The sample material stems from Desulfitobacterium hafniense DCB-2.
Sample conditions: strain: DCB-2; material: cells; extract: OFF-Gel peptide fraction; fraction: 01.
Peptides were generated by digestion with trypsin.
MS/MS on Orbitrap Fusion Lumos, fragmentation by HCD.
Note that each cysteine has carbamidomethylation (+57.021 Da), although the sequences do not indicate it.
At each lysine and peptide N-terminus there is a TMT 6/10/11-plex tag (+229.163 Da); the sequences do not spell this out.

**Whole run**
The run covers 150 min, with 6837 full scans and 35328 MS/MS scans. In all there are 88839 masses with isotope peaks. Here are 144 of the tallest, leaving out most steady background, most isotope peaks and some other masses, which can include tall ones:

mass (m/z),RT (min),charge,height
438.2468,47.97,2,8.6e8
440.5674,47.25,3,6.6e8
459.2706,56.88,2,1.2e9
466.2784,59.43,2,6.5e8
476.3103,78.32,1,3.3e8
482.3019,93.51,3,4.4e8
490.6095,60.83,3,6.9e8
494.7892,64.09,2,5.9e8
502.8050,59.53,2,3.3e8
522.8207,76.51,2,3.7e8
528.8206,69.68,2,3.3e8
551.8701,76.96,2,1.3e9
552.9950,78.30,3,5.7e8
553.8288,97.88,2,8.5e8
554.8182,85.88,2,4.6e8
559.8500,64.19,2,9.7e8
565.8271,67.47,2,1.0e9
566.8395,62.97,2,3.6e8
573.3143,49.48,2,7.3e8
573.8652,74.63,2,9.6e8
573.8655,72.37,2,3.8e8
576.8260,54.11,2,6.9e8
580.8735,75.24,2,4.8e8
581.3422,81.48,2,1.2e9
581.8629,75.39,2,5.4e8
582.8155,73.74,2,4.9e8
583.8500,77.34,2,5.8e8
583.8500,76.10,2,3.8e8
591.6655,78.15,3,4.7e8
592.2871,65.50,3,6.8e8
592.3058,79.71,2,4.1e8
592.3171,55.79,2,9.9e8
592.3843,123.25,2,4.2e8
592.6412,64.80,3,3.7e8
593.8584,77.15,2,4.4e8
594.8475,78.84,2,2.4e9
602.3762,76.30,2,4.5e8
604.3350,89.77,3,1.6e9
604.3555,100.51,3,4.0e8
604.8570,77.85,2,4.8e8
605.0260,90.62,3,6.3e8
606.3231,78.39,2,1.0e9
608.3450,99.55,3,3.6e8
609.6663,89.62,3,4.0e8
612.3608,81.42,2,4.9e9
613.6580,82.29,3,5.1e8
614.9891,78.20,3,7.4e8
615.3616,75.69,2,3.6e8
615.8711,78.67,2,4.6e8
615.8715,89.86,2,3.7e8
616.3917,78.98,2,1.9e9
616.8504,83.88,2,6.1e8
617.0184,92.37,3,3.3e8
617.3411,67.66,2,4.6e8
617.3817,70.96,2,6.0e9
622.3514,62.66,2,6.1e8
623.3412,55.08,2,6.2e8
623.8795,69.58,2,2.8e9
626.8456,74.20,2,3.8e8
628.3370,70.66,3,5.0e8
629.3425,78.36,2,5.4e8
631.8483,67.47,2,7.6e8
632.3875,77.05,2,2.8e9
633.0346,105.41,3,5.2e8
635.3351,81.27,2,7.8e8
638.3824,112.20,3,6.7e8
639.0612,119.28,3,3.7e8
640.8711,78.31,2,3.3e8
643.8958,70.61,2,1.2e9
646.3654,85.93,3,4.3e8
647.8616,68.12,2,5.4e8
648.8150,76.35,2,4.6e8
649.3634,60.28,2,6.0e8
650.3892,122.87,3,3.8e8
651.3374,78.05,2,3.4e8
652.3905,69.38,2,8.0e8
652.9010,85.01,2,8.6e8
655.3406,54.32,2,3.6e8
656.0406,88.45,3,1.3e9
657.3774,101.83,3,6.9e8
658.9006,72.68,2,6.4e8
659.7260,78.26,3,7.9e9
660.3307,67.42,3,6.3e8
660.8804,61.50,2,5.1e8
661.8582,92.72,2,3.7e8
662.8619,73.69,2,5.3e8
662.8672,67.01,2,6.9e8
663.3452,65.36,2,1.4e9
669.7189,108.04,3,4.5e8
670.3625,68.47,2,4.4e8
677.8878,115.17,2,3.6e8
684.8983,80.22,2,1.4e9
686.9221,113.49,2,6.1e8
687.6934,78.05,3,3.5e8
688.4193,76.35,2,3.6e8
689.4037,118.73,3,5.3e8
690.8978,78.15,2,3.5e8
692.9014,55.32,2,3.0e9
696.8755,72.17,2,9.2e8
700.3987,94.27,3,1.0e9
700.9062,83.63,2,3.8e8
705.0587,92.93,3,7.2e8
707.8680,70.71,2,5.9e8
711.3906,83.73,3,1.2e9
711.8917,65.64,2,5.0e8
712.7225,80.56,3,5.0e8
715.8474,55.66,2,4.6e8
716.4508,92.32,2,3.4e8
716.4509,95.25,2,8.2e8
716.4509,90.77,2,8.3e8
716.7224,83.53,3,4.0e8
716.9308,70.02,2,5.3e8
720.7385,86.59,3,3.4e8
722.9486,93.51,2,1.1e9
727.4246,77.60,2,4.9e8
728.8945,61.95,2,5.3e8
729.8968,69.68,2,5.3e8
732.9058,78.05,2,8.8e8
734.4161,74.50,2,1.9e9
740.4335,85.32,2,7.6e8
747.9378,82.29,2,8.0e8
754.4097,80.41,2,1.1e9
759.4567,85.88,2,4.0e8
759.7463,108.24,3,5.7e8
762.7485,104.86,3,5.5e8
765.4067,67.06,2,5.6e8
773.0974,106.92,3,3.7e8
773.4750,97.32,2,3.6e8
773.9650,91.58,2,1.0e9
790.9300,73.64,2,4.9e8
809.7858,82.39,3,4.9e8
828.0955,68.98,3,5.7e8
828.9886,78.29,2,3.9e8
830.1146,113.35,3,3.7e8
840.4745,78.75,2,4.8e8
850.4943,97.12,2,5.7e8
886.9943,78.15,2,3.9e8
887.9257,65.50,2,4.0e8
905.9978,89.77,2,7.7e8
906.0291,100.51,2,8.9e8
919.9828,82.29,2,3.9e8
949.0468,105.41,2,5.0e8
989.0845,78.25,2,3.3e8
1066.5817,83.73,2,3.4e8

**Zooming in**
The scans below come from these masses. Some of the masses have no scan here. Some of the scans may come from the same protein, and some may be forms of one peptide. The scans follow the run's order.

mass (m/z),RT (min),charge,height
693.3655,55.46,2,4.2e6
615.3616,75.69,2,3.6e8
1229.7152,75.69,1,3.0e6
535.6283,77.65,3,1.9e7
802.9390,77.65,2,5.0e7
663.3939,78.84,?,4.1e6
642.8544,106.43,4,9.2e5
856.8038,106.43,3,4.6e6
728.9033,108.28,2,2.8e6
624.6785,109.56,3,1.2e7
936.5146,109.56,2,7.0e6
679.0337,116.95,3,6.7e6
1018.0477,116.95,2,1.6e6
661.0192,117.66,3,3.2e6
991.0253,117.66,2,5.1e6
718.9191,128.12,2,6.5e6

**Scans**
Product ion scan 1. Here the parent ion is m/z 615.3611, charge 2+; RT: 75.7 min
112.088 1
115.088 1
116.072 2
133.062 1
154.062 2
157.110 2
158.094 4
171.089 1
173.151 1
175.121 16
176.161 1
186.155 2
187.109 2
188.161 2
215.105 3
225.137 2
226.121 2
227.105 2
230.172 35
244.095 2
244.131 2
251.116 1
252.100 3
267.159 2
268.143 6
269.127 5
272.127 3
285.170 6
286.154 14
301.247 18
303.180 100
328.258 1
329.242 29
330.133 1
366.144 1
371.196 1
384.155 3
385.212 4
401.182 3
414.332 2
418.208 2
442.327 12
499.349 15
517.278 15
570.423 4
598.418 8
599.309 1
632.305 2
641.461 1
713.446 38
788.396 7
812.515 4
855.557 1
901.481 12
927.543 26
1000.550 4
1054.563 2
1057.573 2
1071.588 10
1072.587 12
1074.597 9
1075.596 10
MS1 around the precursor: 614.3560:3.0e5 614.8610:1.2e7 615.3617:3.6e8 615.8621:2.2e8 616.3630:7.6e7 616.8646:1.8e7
Ion assignments:
y1 +R	175.121
y2 +Q	303.180
y3 +D	418.208
y4 +V	517.278
y5 +D	632.305
y7 +GV	788.396
y8 +I	901.481
b1 +V	329.242
b2 +I	442.327
b3 +G	499.349
b4 +V	598.418
b5 +D	713.446
b6 +V	812.515
b7 +D	927.543
y1-H2O	157.110
y1-NH3	158.094
y2-H2O	285.170
y2-NH3	286.154
y3-NH3	401.182
a1	301.247
a2	414.332
a4	570.423
int(VD-CO)	187.109
int(VD)	215.105
int(DQ)	244.095
int(GVD)	272.127
int(DVD)	330.133
int(GVDV)	371.196
int(IGVD)	385.212
immonium R-NH3	112.088
intact tag	230.172
Peptide matches:
1. VIGVDVDQR (confidence 0.99)
From: Basic membrane lipoprotein (Dhaf_2259, B8FSS9)

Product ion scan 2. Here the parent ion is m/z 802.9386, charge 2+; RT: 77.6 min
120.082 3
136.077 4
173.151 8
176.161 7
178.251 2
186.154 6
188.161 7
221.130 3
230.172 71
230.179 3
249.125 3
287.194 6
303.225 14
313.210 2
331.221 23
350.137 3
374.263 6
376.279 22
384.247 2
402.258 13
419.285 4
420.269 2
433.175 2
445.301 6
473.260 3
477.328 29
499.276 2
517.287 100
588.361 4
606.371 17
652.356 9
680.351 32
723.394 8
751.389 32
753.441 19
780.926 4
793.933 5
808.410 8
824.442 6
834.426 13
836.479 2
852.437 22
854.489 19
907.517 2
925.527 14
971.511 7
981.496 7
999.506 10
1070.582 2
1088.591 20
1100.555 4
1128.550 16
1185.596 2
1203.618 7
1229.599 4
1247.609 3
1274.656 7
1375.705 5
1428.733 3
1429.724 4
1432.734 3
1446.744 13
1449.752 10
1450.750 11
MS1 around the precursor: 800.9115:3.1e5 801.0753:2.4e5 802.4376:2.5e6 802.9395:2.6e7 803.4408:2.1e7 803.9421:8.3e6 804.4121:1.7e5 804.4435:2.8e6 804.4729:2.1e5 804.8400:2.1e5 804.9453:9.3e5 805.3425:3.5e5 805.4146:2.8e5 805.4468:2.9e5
Ion assignments:
y1 +K	376.279
y2 +T	477.328
y3 +E	606.371
y4 +F	753.441
y5 +T	854.489
y6 +A	925.527
y7 +Y	1088.591
y8 +D	1203.618
y9 +A	1274.656
b1 +T	331.221
b2 +A	402.258
b3 +D	517.287
b4 +Y	680.351
b5 +A	751.389
b6 +T	852.437
b7 +F	999.506
b8 +E	1128.550
b9 +T	1229.599
y3-H2O	588.361
y5-H2O	836.479
y6-H2O	907.517
y7-H2O	1070.582
b2-H2O	384.247
b3-H2O	499.276
b6-H2O	834.426
b7-H2O	981.496
a1	303.225
a2	374.263
a4	652.356
a5	723.394
a6	824.442
a7	971.511
a8	1100.555
parent-H2O++	793.933
int(TF-CO)	221.130
int(TF)	249.125
int(ADY)	350.137
immonium F	120.082
immonium Y	136.077
intact tag	230.172
Peptide matches:
1. TADYATFETK (confidence 0.99)
From: Basic membrane lipoprotein (Dhaf_2259, B8FSS9)

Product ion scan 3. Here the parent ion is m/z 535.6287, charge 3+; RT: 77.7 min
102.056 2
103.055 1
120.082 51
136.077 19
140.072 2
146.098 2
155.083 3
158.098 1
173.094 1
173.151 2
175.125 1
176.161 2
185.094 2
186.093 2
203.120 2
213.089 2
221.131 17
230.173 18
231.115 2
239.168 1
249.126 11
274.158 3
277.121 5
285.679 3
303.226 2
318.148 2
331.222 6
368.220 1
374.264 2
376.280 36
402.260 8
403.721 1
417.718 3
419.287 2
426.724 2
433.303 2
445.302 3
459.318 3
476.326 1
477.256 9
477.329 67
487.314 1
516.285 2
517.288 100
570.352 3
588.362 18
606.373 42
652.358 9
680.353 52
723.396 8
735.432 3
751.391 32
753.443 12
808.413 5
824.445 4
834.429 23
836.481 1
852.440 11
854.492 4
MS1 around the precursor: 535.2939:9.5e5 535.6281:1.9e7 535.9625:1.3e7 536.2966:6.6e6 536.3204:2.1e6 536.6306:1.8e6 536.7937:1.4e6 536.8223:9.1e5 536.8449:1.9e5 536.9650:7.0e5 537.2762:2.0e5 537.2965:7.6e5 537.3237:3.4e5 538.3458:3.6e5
The same neutral mass as scan 2, in a different charge state and at about the same time. The peaks in common include that scan's b4, b5, b6, y1, y2, y3, y4 and y5.
Ion assignments:
y1 +K	376.280
y2 +T	477.329
y2++	239.168
y3 +E	606.373
y4 +F	753.443
y5 +T	854.492
b1 +T	331.222
b2 +A	402.260
b3 +D	517.288
b4 +Y	680.353
b5 +A	751.391
b6 +T	852.440
y2-H2O	459.318
y3-H2O	588.362
y4-H2O	735.432
y4-H2O++	368.220
y5-H2O	836.481
b6-H2O	834.429
a1	303.226
a2	374.264
a4	652.358
a5	723.396
a6	824.445
int(AT-H2O)	155.083
int(AT)	173.094
int(TF-CO)	221.131
int(TF-H2O)	231.115
int(TF)	249.126
int(FE)	277.121
immonium E	102.056
immonium F	120.082
immonium Y	136.077
intact tag	230.173
Peptide matches:
1. TADYATFETK (confidence 0.99)
From: Basic membrane lipoprotein (Dhaf_2259, B8FSS9)

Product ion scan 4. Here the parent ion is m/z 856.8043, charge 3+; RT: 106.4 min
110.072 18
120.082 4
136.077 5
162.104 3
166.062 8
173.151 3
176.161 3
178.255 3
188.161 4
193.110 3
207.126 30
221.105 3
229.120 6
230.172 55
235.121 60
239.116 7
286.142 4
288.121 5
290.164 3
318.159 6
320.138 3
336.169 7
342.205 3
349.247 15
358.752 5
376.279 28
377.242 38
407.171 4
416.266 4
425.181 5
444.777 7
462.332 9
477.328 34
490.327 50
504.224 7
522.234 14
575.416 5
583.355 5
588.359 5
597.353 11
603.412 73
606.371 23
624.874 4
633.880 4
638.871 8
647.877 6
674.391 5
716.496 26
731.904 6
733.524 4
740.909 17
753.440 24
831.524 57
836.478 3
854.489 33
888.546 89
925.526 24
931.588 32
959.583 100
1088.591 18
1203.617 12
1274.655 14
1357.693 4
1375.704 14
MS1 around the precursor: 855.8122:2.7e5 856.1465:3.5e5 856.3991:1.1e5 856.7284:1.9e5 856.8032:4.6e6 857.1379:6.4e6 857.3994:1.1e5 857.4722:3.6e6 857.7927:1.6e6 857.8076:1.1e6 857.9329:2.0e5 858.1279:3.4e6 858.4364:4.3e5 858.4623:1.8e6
Relative to scan 3, the neutral mass is about 963.53 Da heavier. The peaks in common include scan 3's y1, y2, y3, y4 and y5.
Ion assignments:
y1 +K	376.279
y2 +T	477.328
y3 +E	606.371
y4 +F	753.440
y5 +T	854.489
y6 +A	925.526
y7 +Y	1088.591
y8 +D	1203.617
y9 +A	1274.655
y10 +T	1375.704
b1 +F	377.242
b2 +I	490.327
b3 +L	603.412
b4 +L	716.496
b5 +D	831.524
b6 +G	888.546
b7 +A	959.583
b9++ +PH	597.353
b10++ +T	647.877
b12++ +AD	740.909
y3-H2O	588.359
y5-H2O	836.478
y10-H2O	1357.693
b10-H2O++	638.871
b11-H2O++	674.391
b12-H2O++	731.904
a1	349.247
a2	462.332
a3	575.416
a7	931.588
int(PH-CO)	207.126
int(HT-H2O)	221.105
int(LD)	229.120
int(PH)	235.121
int(HT)	239.116
int(LDG)	286.142
int(TAD)	288.121
int(PHT-H2O)	318.159
int(PHT)	336.169
int(LLD)	342.205
int(HTAD)	425.181
int(PHTAD)	522.234
immonium H	110.072
immonium F	120.082
immonium Y	136.077
intact tag	230.172
Peptide matches:
1. FILLDGAPHTADYATFETK (confidence 0.99)
From: Basic membrane lipoprotein (Dhaf_2259, B8FSS9)

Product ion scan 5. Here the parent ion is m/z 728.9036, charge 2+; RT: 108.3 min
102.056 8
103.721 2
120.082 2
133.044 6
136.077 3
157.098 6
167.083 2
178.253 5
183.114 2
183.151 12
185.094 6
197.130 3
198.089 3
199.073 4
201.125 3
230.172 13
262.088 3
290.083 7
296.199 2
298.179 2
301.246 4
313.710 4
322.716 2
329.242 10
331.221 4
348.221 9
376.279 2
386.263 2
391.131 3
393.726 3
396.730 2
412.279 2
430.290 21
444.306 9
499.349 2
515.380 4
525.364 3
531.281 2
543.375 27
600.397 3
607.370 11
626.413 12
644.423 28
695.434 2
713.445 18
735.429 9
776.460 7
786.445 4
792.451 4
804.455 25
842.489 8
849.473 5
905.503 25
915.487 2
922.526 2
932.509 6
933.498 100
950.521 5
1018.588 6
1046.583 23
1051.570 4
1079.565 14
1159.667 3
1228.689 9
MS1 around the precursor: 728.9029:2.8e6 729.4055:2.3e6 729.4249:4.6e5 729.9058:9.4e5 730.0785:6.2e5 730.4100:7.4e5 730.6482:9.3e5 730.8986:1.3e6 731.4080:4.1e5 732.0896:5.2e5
Ion assignments:
b1 +T	331.221
b2 +I	444.306
b3 +Y	607.370
b4 +Q	735.429
b5 +G	792.451
b6 +G	849.473
b7 +T	950.521
b8 +E	1079.565
b7-H2O	932.509
b7-NH3	933.498
a7	922.526
a8	1051.570
immonium E	102.056
immonium F	120.082
immonium Y	136.077
intact tag	230.172
Peptide matches:
1. TIYQGGTEVIF (confidence 0.99)
From: Basic membrane lipoprotein (Dhaf_2259, B8FSS9)

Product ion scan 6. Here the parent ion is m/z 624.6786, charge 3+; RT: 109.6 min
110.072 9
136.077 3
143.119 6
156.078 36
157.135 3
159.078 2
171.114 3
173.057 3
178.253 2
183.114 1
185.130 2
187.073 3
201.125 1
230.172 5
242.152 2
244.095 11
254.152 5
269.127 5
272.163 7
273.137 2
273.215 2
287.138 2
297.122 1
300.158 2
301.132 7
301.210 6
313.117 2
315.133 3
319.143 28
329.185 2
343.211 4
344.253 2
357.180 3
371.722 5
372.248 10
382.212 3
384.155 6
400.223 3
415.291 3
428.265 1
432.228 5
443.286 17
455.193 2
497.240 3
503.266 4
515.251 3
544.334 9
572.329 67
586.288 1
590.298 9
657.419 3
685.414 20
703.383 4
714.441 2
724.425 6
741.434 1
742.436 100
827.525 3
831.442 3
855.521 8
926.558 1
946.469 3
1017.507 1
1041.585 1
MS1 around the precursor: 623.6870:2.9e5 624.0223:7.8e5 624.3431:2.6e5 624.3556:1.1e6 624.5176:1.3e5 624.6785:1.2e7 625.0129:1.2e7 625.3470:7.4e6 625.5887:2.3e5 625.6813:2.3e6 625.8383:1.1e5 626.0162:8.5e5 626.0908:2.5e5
Ion assignments:
y1 +H	156.078
y2 +Y	319.143
y3 +I	432.228
y4 +A	503.266
y5 +S	590.298
y6 +I	703.383
y8 +GA	831.442
y9 +D	946.469
y10 +A	1017.507
b1 +A	301.210
b2 +A	372.248
b3 +A	443.286
b4 +E	572.329
b5 +L	685.414
b6 +G	742.436
b7 +L	855.521
b8 +A	926.558
b9 +D	1041.585
y2-H2O	301.132
b6-H2O	724.425
a1	273.215
a2	344.253
a3	415.291
a4	544.334
a5	657.419
a6	714.441
a7	827.525
int(LG-CO)	143.119
int(LA-CO)	157.135
int(SA)	159.078
int(LG)	171.114
int(DG)	173.057
int(IS-H2O)	183.114
int(LA)	185.130
int(AD)	187.073
int(IS)	201.125
int(GLA)	242.152
int(ADG)	244.095
int(AIS-H2O)	254.152
int(AIS)	272.163
int(ELG)	300.158
int(ADGA)	315.133
int(GAIS)	329.185
int(GLAD)	357.180
immonium H	110.072
immonium Y	136.077
intact tag	230.172
Peptide matches:
1. AAAELGLADGAISAIYH (confidence 0.99)
From: Basic membrane lipoprotein (Dhaf_2259, B8FSS9)

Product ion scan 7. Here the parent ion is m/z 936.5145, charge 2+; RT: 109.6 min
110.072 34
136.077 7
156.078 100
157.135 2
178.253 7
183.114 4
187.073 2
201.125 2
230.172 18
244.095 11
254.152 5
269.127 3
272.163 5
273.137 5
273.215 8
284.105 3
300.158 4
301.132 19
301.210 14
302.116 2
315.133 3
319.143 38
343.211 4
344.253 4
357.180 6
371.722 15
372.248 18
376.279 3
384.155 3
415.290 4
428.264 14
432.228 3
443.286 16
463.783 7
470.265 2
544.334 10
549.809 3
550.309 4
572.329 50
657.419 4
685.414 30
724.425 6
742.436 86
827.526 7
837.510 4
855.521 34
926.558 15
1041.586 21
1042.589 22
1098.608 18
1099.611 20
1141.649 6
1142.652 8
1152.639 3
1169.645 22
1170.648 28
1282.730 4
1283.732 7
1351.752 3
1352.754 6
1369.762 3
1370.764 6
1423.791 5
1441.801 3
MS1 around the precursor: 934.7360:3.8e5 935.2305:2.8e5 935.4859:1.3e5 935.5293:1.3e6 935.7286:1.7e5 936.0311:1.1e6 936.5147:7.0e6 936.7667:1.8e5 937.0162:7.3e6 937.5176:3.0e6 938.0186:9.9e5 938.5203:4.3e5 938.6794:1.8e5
Same neutral mass as scan 6, in a different charge state and at about the same time. Recurring here: scan 6's b5, b6, b7, b8, b9, y1, y2 and y3.
Ion assignments:
y1 +H	156.078
y2 +Y	319.143
y3 +I	432.228
b1 +A	301.210
b2 +A	372.248
b3 +A	443.286
b4 +E	572.329
b5 +L	685.414
b6 +G	742.436
b7 +L	855.521
b8 +A	926.558
b9 +D	1041.586
b10 +G	1098.608
b11 +A	1169.645
b12 +I	1282.730
b13 +S	1369.762
y2-H2O	301.132
b6-H2O	724.425
b7-H2O	837.510
b13-H2O	1351.752
a1	273.215
a2	344.253
a3	415.290
a4	544.334
a5	657.419
a7	827.526
a11	1141.649
int(IS-H2O)	183.114
int(AD)	187.073
int(IS)	201.125
int(ADG)	244.095
int(AIS-H2O)	254.152
int(AIS)	272.163
int(ELG)	300.158
int(ADGA)	315.133
int(GLAD)	357.180
immonium H	110.072
immonium Y	136.077
intact tag	230.172
b9 M+1	1042.589
b10 M+1	1099.611
a11 M+1	1142.652
b11 M+1	1170.648
Peptide matches:
1. AAAELGLADGAISAIYH (confidence 0.99)
From: Basic membrane lipoprotein (Dhaf_2259, B8FSS9)

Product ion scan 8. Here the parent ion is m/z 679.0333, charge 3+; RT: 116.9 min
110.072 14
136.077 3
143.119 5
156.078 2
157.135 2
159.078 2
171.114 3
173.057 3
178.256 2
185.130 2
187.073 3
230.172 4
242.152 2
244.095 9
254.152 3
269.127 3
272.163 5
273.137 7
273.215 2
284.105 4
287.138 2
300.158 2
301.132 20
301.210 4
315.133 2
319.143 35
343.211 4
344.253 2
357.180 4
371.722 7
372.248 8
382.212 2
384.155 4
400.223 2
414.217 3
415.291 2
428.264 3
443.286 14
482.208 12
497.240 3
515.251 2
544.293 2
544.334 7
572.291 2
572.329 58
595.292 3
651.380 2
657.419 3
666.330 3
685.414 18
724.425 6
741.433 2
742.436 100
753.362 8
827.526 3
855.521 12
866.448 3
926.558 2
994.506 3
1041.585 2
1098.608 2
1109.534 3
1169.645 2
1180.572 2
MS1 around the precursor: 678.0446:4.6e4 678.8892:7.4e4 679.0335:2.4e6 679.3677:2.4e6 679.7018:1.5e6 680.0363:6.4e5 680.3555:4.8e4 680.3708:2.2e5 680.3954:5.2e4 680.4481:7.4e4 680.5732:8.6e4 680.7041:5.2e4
Relative to scan 7, the neutral mass is about 163.06 Da heavier. Shared peaks include that scan's b4, b5, b6, b7, b8, b9, b10 and b11. Moved by the same mass: that scan's y1 to 319.143 (y2 here), y2 to 482.208 (y3 here), y3 to 595.292 (y4 here).
Ion assignments:
y2 +HY	319.143
y3 +Y	482.208
y4 +I	595.292
y5 +A	666.330
y6 +S	753.362
y7 +I	866.448
y9 +GA	994.506
y10 +D	1109.534
y11 +A	1180.572
b1 +A	301.210
b2 +A	372.248
b3 +A	443.286
b4 +E	572.329
b5 +L	685.414
b6 +G	742.436
b7 +L	855.521
b8 +A	926.558
b9 +D	1041.585
b10 +G	1098.608
b11 +A	1169.645
y2-H2O	301.132
b6-H2O	724.425
a1	273.215
a2	344.253
a3	415.291
a4	544.334
a5	657.419
a7	827.526
int(LG-CO)	143.119
int(LA-CO)	157.135
int(SA)	159.078
int(LG)	171.114
int(DG)	173.057
int(LA)	185.130
int(AD)	187.073
int(GLA)	242.152
int(ADG)	244.095
int(AIS-H2O)	254.152
int(AIS)	272.163
int(ELG)	300.158
int(ADGA)	315.133
int(GLAD)	357.180
int(IYH)	414.217
immonium H	110.072
immonium Y	136.077
intact tag	230.172
Peptide matches:
1. AAAELGLADGAISAIYHY (confidence 0.99)
From: Basic membrane lipoprotein (Dhaf_2259, B8FSS9)

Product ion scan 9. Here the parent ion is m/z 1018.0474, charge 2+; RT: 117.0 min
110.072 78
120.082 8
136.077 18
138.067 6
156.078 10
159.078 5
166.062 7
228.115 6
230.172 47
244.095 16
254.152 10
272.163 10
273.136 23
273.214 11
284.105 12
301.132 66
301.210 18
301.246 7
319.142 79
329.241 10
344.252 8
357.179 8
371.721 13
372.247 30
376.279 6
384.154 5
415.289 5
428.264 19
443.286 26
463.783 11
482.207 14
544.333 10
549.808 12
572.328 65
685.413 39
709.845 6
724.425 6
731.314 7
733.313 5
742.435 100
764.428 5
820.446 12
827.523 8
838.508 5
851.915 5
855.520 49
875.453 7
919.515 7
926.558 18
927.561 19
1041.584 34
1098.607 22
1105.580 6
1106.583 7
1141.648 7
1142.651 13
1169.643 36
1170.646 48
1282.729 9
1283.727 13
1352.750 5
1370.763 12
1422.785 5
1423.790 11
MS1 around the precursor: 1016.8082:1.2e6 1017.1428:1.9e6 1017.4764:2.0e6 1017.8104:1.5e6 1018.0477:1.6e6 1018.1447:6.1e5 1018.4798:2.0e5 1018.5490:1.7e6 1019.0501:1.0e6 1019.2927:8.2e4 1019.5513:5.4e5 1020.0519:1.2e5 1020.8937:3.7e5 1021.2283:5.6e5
Same neutral mass as scan 8, at another charge and at about the same time. Shared peaks include scan 8's b6, b7, b8, b9, b10, b11, y2 and y3.
Ion assignments:
y2 +HY	319.142
y3 +Y	482.207
b1 +A	301.210
b2 +A	372.247
b3 +A	443.286
b4 +E	572.328
b5 +L	685.413
b6 +G	742.435
b7 +L	855.520
b8 +A	926.558
b9 +D	1041.584
b10 +G	1098.607
b11 +A	1169.643
b12 +I	1282.729
y2-H2O	301.132
b6-H2O	724.425
b14-H2O	1422.785
a1	273.214
a2	344.252
a3	415.289
a4	544.333
a7	827.523
a11	1141.648
int(SA)	159.078
int(ADG)	244.095
int(AIS-H2O)	254.152
int(AIS)	272.163
int(GLAD)	357.179
immonium H	110.072
immonium Y	136.077
intact tag	230.172
b8 M+1	927.561
b11 M+1	1170.646
b12 M+1	1283.727
Peptide matches:
1. AAAELGLADGAISAIYHY (confidence 0.99)
From: Basic membrane lipoprotein (Dhaf_2259, B8FSS9)

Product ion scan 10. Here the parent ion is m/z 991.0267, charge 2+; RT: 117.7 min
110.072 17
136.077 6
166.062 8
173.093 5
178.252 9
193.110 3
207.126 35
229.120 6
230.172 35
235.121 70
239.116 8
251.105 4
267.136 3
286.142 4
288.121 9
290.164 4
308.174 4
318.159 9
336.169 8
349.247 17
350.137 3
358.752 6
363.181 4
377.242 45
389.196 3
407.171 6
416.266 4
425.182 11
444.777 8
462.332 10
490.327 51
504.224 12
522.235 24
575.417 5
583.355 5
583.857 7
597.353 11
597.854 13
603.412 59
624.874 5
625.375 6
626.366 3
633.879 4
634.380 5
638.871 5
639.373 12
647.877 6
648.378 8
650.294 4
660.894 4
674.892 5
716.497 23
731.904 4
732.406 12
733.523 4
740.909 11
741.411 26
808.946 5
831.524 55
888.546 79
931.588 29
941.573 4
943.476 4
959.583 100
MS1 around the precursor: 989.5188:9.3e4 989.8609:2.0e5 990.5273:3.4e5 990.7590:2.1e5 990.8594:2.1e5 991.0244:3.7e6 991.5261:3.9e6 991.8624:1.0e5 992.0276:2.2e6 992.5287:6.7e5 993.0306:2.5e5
Against scan 4, the neutral mass is about 587.35 Da lighter. The peaks in common include that scan's b3, b4, b5, b6, b7, b9++, b10++ and b12++. Shifted by that mass: that scan's y5 to 267.136 (y2 here).
Ion assignments:
y2 +TF	267.136
b1 +F	377.242
b2 +I	490.327
b3 +L	603.412
b4 +L	716.497
b5 +D	831.524
b6 +G	888.546
b7 +A	959.583
b9++ +PH	597.353
b10++ +T	647.877
b12++ +AD	740.909
b7-H2O	941.573
b10-H2O++	638.871
b12-H2O++	731.904
a1	349.247
a2	462.332
a3	575.417
a7	931.588
int(TA)	173.093
int(PH-CO)	207.126
int(LD)	229.120
int(PH)	235.121
int(HT)	239.116
int(LDG)	286.142
int(TAD)	288.121
int(PHT-H2O)	318.159
int(PHT)	336.169
int(ADY)	350.137
int(GAPH)	363.181
int(HTAD)	425.182
int(PHTAD)	522.235
immonium H	110.072
immonium Y	136.077
intact tag	230.172
b9++ M+1	597.854
b10++ M+1	648.378
Peptide matches:
1. FILLDGAPHTADYATF (confidence 0.99)
From: Basic membrane lipoprotein (Dhaf_2259, B8FSS9)

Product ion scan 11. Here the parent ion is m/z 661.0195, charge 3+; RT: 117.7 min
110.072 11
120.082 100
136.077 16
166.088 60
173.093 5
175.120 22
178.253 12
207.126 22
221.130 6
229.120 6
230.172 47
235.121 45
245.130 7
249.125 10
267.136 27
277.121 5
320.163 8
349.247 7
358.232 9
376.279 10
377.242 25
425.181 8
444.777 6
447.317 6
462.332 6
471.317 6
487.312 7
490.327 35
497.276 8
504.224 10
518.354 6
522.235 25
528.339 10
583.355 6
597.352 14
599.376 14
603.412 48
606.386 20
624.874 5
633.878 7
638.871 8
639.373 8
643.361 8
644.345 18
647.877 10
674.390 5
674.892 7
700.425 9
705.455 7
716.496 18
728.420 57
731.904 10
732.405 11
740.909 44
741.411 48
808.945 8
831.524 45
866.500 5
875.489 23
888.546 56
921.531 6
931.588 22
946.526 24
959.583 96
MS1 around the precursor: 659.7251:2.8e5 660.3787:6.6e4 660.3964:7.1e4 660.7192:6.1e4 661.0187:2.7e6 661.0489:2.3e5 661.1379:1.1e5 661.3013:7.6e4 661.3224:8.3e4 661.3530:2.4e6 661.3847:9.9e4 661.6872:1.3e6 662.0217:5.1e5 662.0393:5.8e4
The same neutral mass as scan 10, at another charge and at about the same time. Shared peaks include that scan's b4, b5, b6, b7, b9++, b10++, b12++ and y2.
Ion assignments:
y1 +F	166.088
y2 +T	267.136
b1 +F	377.242
b2 +I	490.327
b3 +L	603.412
b4 +L	716.496
b5 +D	831.524
b6 +G	888.546
b7 +A	959.583
b9++ +PH	597.352
b10++ +T	647.877
b12++ +AD	740.909
y2-H2O	249.125
y3-H2O	320.163
b10-H2O++	638.871
b11-H2O++	674.390
b12-H2O++	731.904
a1	349.247
a2	462.332
a7	931.588
int(TA)	173.093
int(PH-CO)	207.126
int(LD)	229.120
int(PH)	235.121
int(HTAD)	425.181
int(PHTAD)	522.235
immonium H	110.072
immonium F	120.082
immonium Y	136.077
intact tag	230.172
b10-H2O++ M+1	639.373
b11-H2O++ M+1	674.892
b12-H2O++ M+1	732.405
b12++ M+1	741.411
Peptide matches:
1. FILLDGAPHTADYATF (confidence 0.99)
From: Basic membrane lipoprotein (Dhaf_2259, B8FSS9)

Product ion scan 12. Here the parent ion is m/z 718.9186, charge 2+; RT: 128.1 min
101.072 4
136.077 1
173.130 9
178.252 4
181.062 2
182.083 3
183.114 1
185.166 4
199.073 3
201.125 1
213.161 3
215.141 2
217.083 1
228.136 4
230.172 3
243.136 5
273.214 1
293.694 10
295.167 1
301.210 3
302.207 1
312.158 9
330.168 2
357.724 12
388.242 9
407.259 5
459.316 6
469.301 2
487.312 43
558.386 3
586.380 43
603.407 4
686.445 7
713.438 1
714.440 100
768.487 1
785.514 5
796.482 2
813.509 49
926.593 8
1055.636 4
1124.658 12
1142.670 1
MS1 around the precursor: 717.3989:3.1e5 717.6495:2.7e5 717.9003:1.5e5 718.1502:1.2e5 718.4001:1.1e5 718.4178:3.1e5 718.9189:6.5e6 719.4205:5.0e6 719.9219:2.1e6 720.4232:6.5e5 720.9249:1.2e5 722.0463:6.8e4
Ion assignments:
y1 +Y	182.083
y2 +I	295.167
b1 +A	301.210
b2 +S	388.242
b3 +V	487.312
b4 +V	586.380
b5 +Q	714.440
b6 +V	813.509
b7 +L	926.593
b8 +E	1055.636
b9 +S	1142.670
b3-H2O	469.301
b6-NH3	796.482
b9-H2O	1124.658
a1	273.214
a3	459.316
a4	558.386
a5	686.445
a6	785.514
int(SI-CO)	173.130
int(SI-H2O)	183.114
int(VL-CO)	185.166
int(ES-H2O)	199.073
int(SI)	201.125
int(VL)	213.161
int(LE-CO)	215.141
int(ES)	217.083
int(VQ)	228.136
int(LE)	243.136
int(LES-H2O)	312.158
int(LES)	330.168
immonium Q	101.072
immonium Y	136.077
intact tag	230.172
Peptide matches:
1. ASVVQVLESIY (confidence 0.99)
From: Basic membrane lipoprotein (Dhaf_2259, B8FSS9)

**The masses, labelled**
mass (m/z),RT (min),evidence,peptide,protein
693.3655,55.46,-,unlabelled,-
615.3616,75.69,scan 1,VIGVDVDQR,Basic membrane lipoprotein (B8FSS9)
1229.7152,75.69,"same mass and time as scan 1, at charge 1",VIGVDVDQR,Basic membrane lipoprotein (B8FSS9)
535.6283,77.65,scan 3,TADYATFETK,Basic membrane lipoprotein (B8FSS9)
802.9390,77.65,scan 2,TADYATFETK,Basic membrane lipoprotein (B8FSS9)
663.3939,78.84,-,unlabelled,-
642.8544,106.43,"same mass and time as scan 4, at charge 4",FILLDGAPHTADYATFETK,Basic membrane lipoprotein (B8FSS9)
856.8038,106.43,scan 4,FILLDGAPHTADYATFETK,Basic membrane lipoprotein (B8FSS9)
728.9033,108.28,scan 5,TIYQGGTEVIF,Basic membrane lipoprotein (B8FSS9)
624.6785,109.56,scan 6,AAAELGLADGAISAIYH,Basic membrane lipoprotein (B8FSS9)
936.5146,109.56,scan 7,AAAELGLADGAISAIYH,Basic membrane lipoprotein (B8FSS9)
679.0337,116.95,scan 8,AAAELGLADGAISAIYHY,Basic membrane lipoprotein (B8FSS9)
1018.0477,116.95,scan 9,AAAELGLADGAISAIYHY,Basic membrane lipoprotein (B8FSS9)
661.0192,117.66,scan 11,FILLDGAPHTADYATF,Basic membrane lipoprotein (B8FSS9)
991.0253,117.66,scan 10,FILLDGAPHTADYATF,Basic membrane lipoprotein (B8FSS9)
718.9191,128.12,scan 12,ASVVQVLESIY,Basic membrane lipoprotein (B8FSS9)

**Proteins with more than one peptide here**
- Scans 1, 2, 3, 4, 5, 6, 7, 8, 9, 10, 11 and 12: 8 peptides of Basic membrane lipoprotein (Dhaf_2259, B8FSS9). These scans cover residues 130-148, 202-219, 235-245, 266-274 and 290-300 of its 394 residues.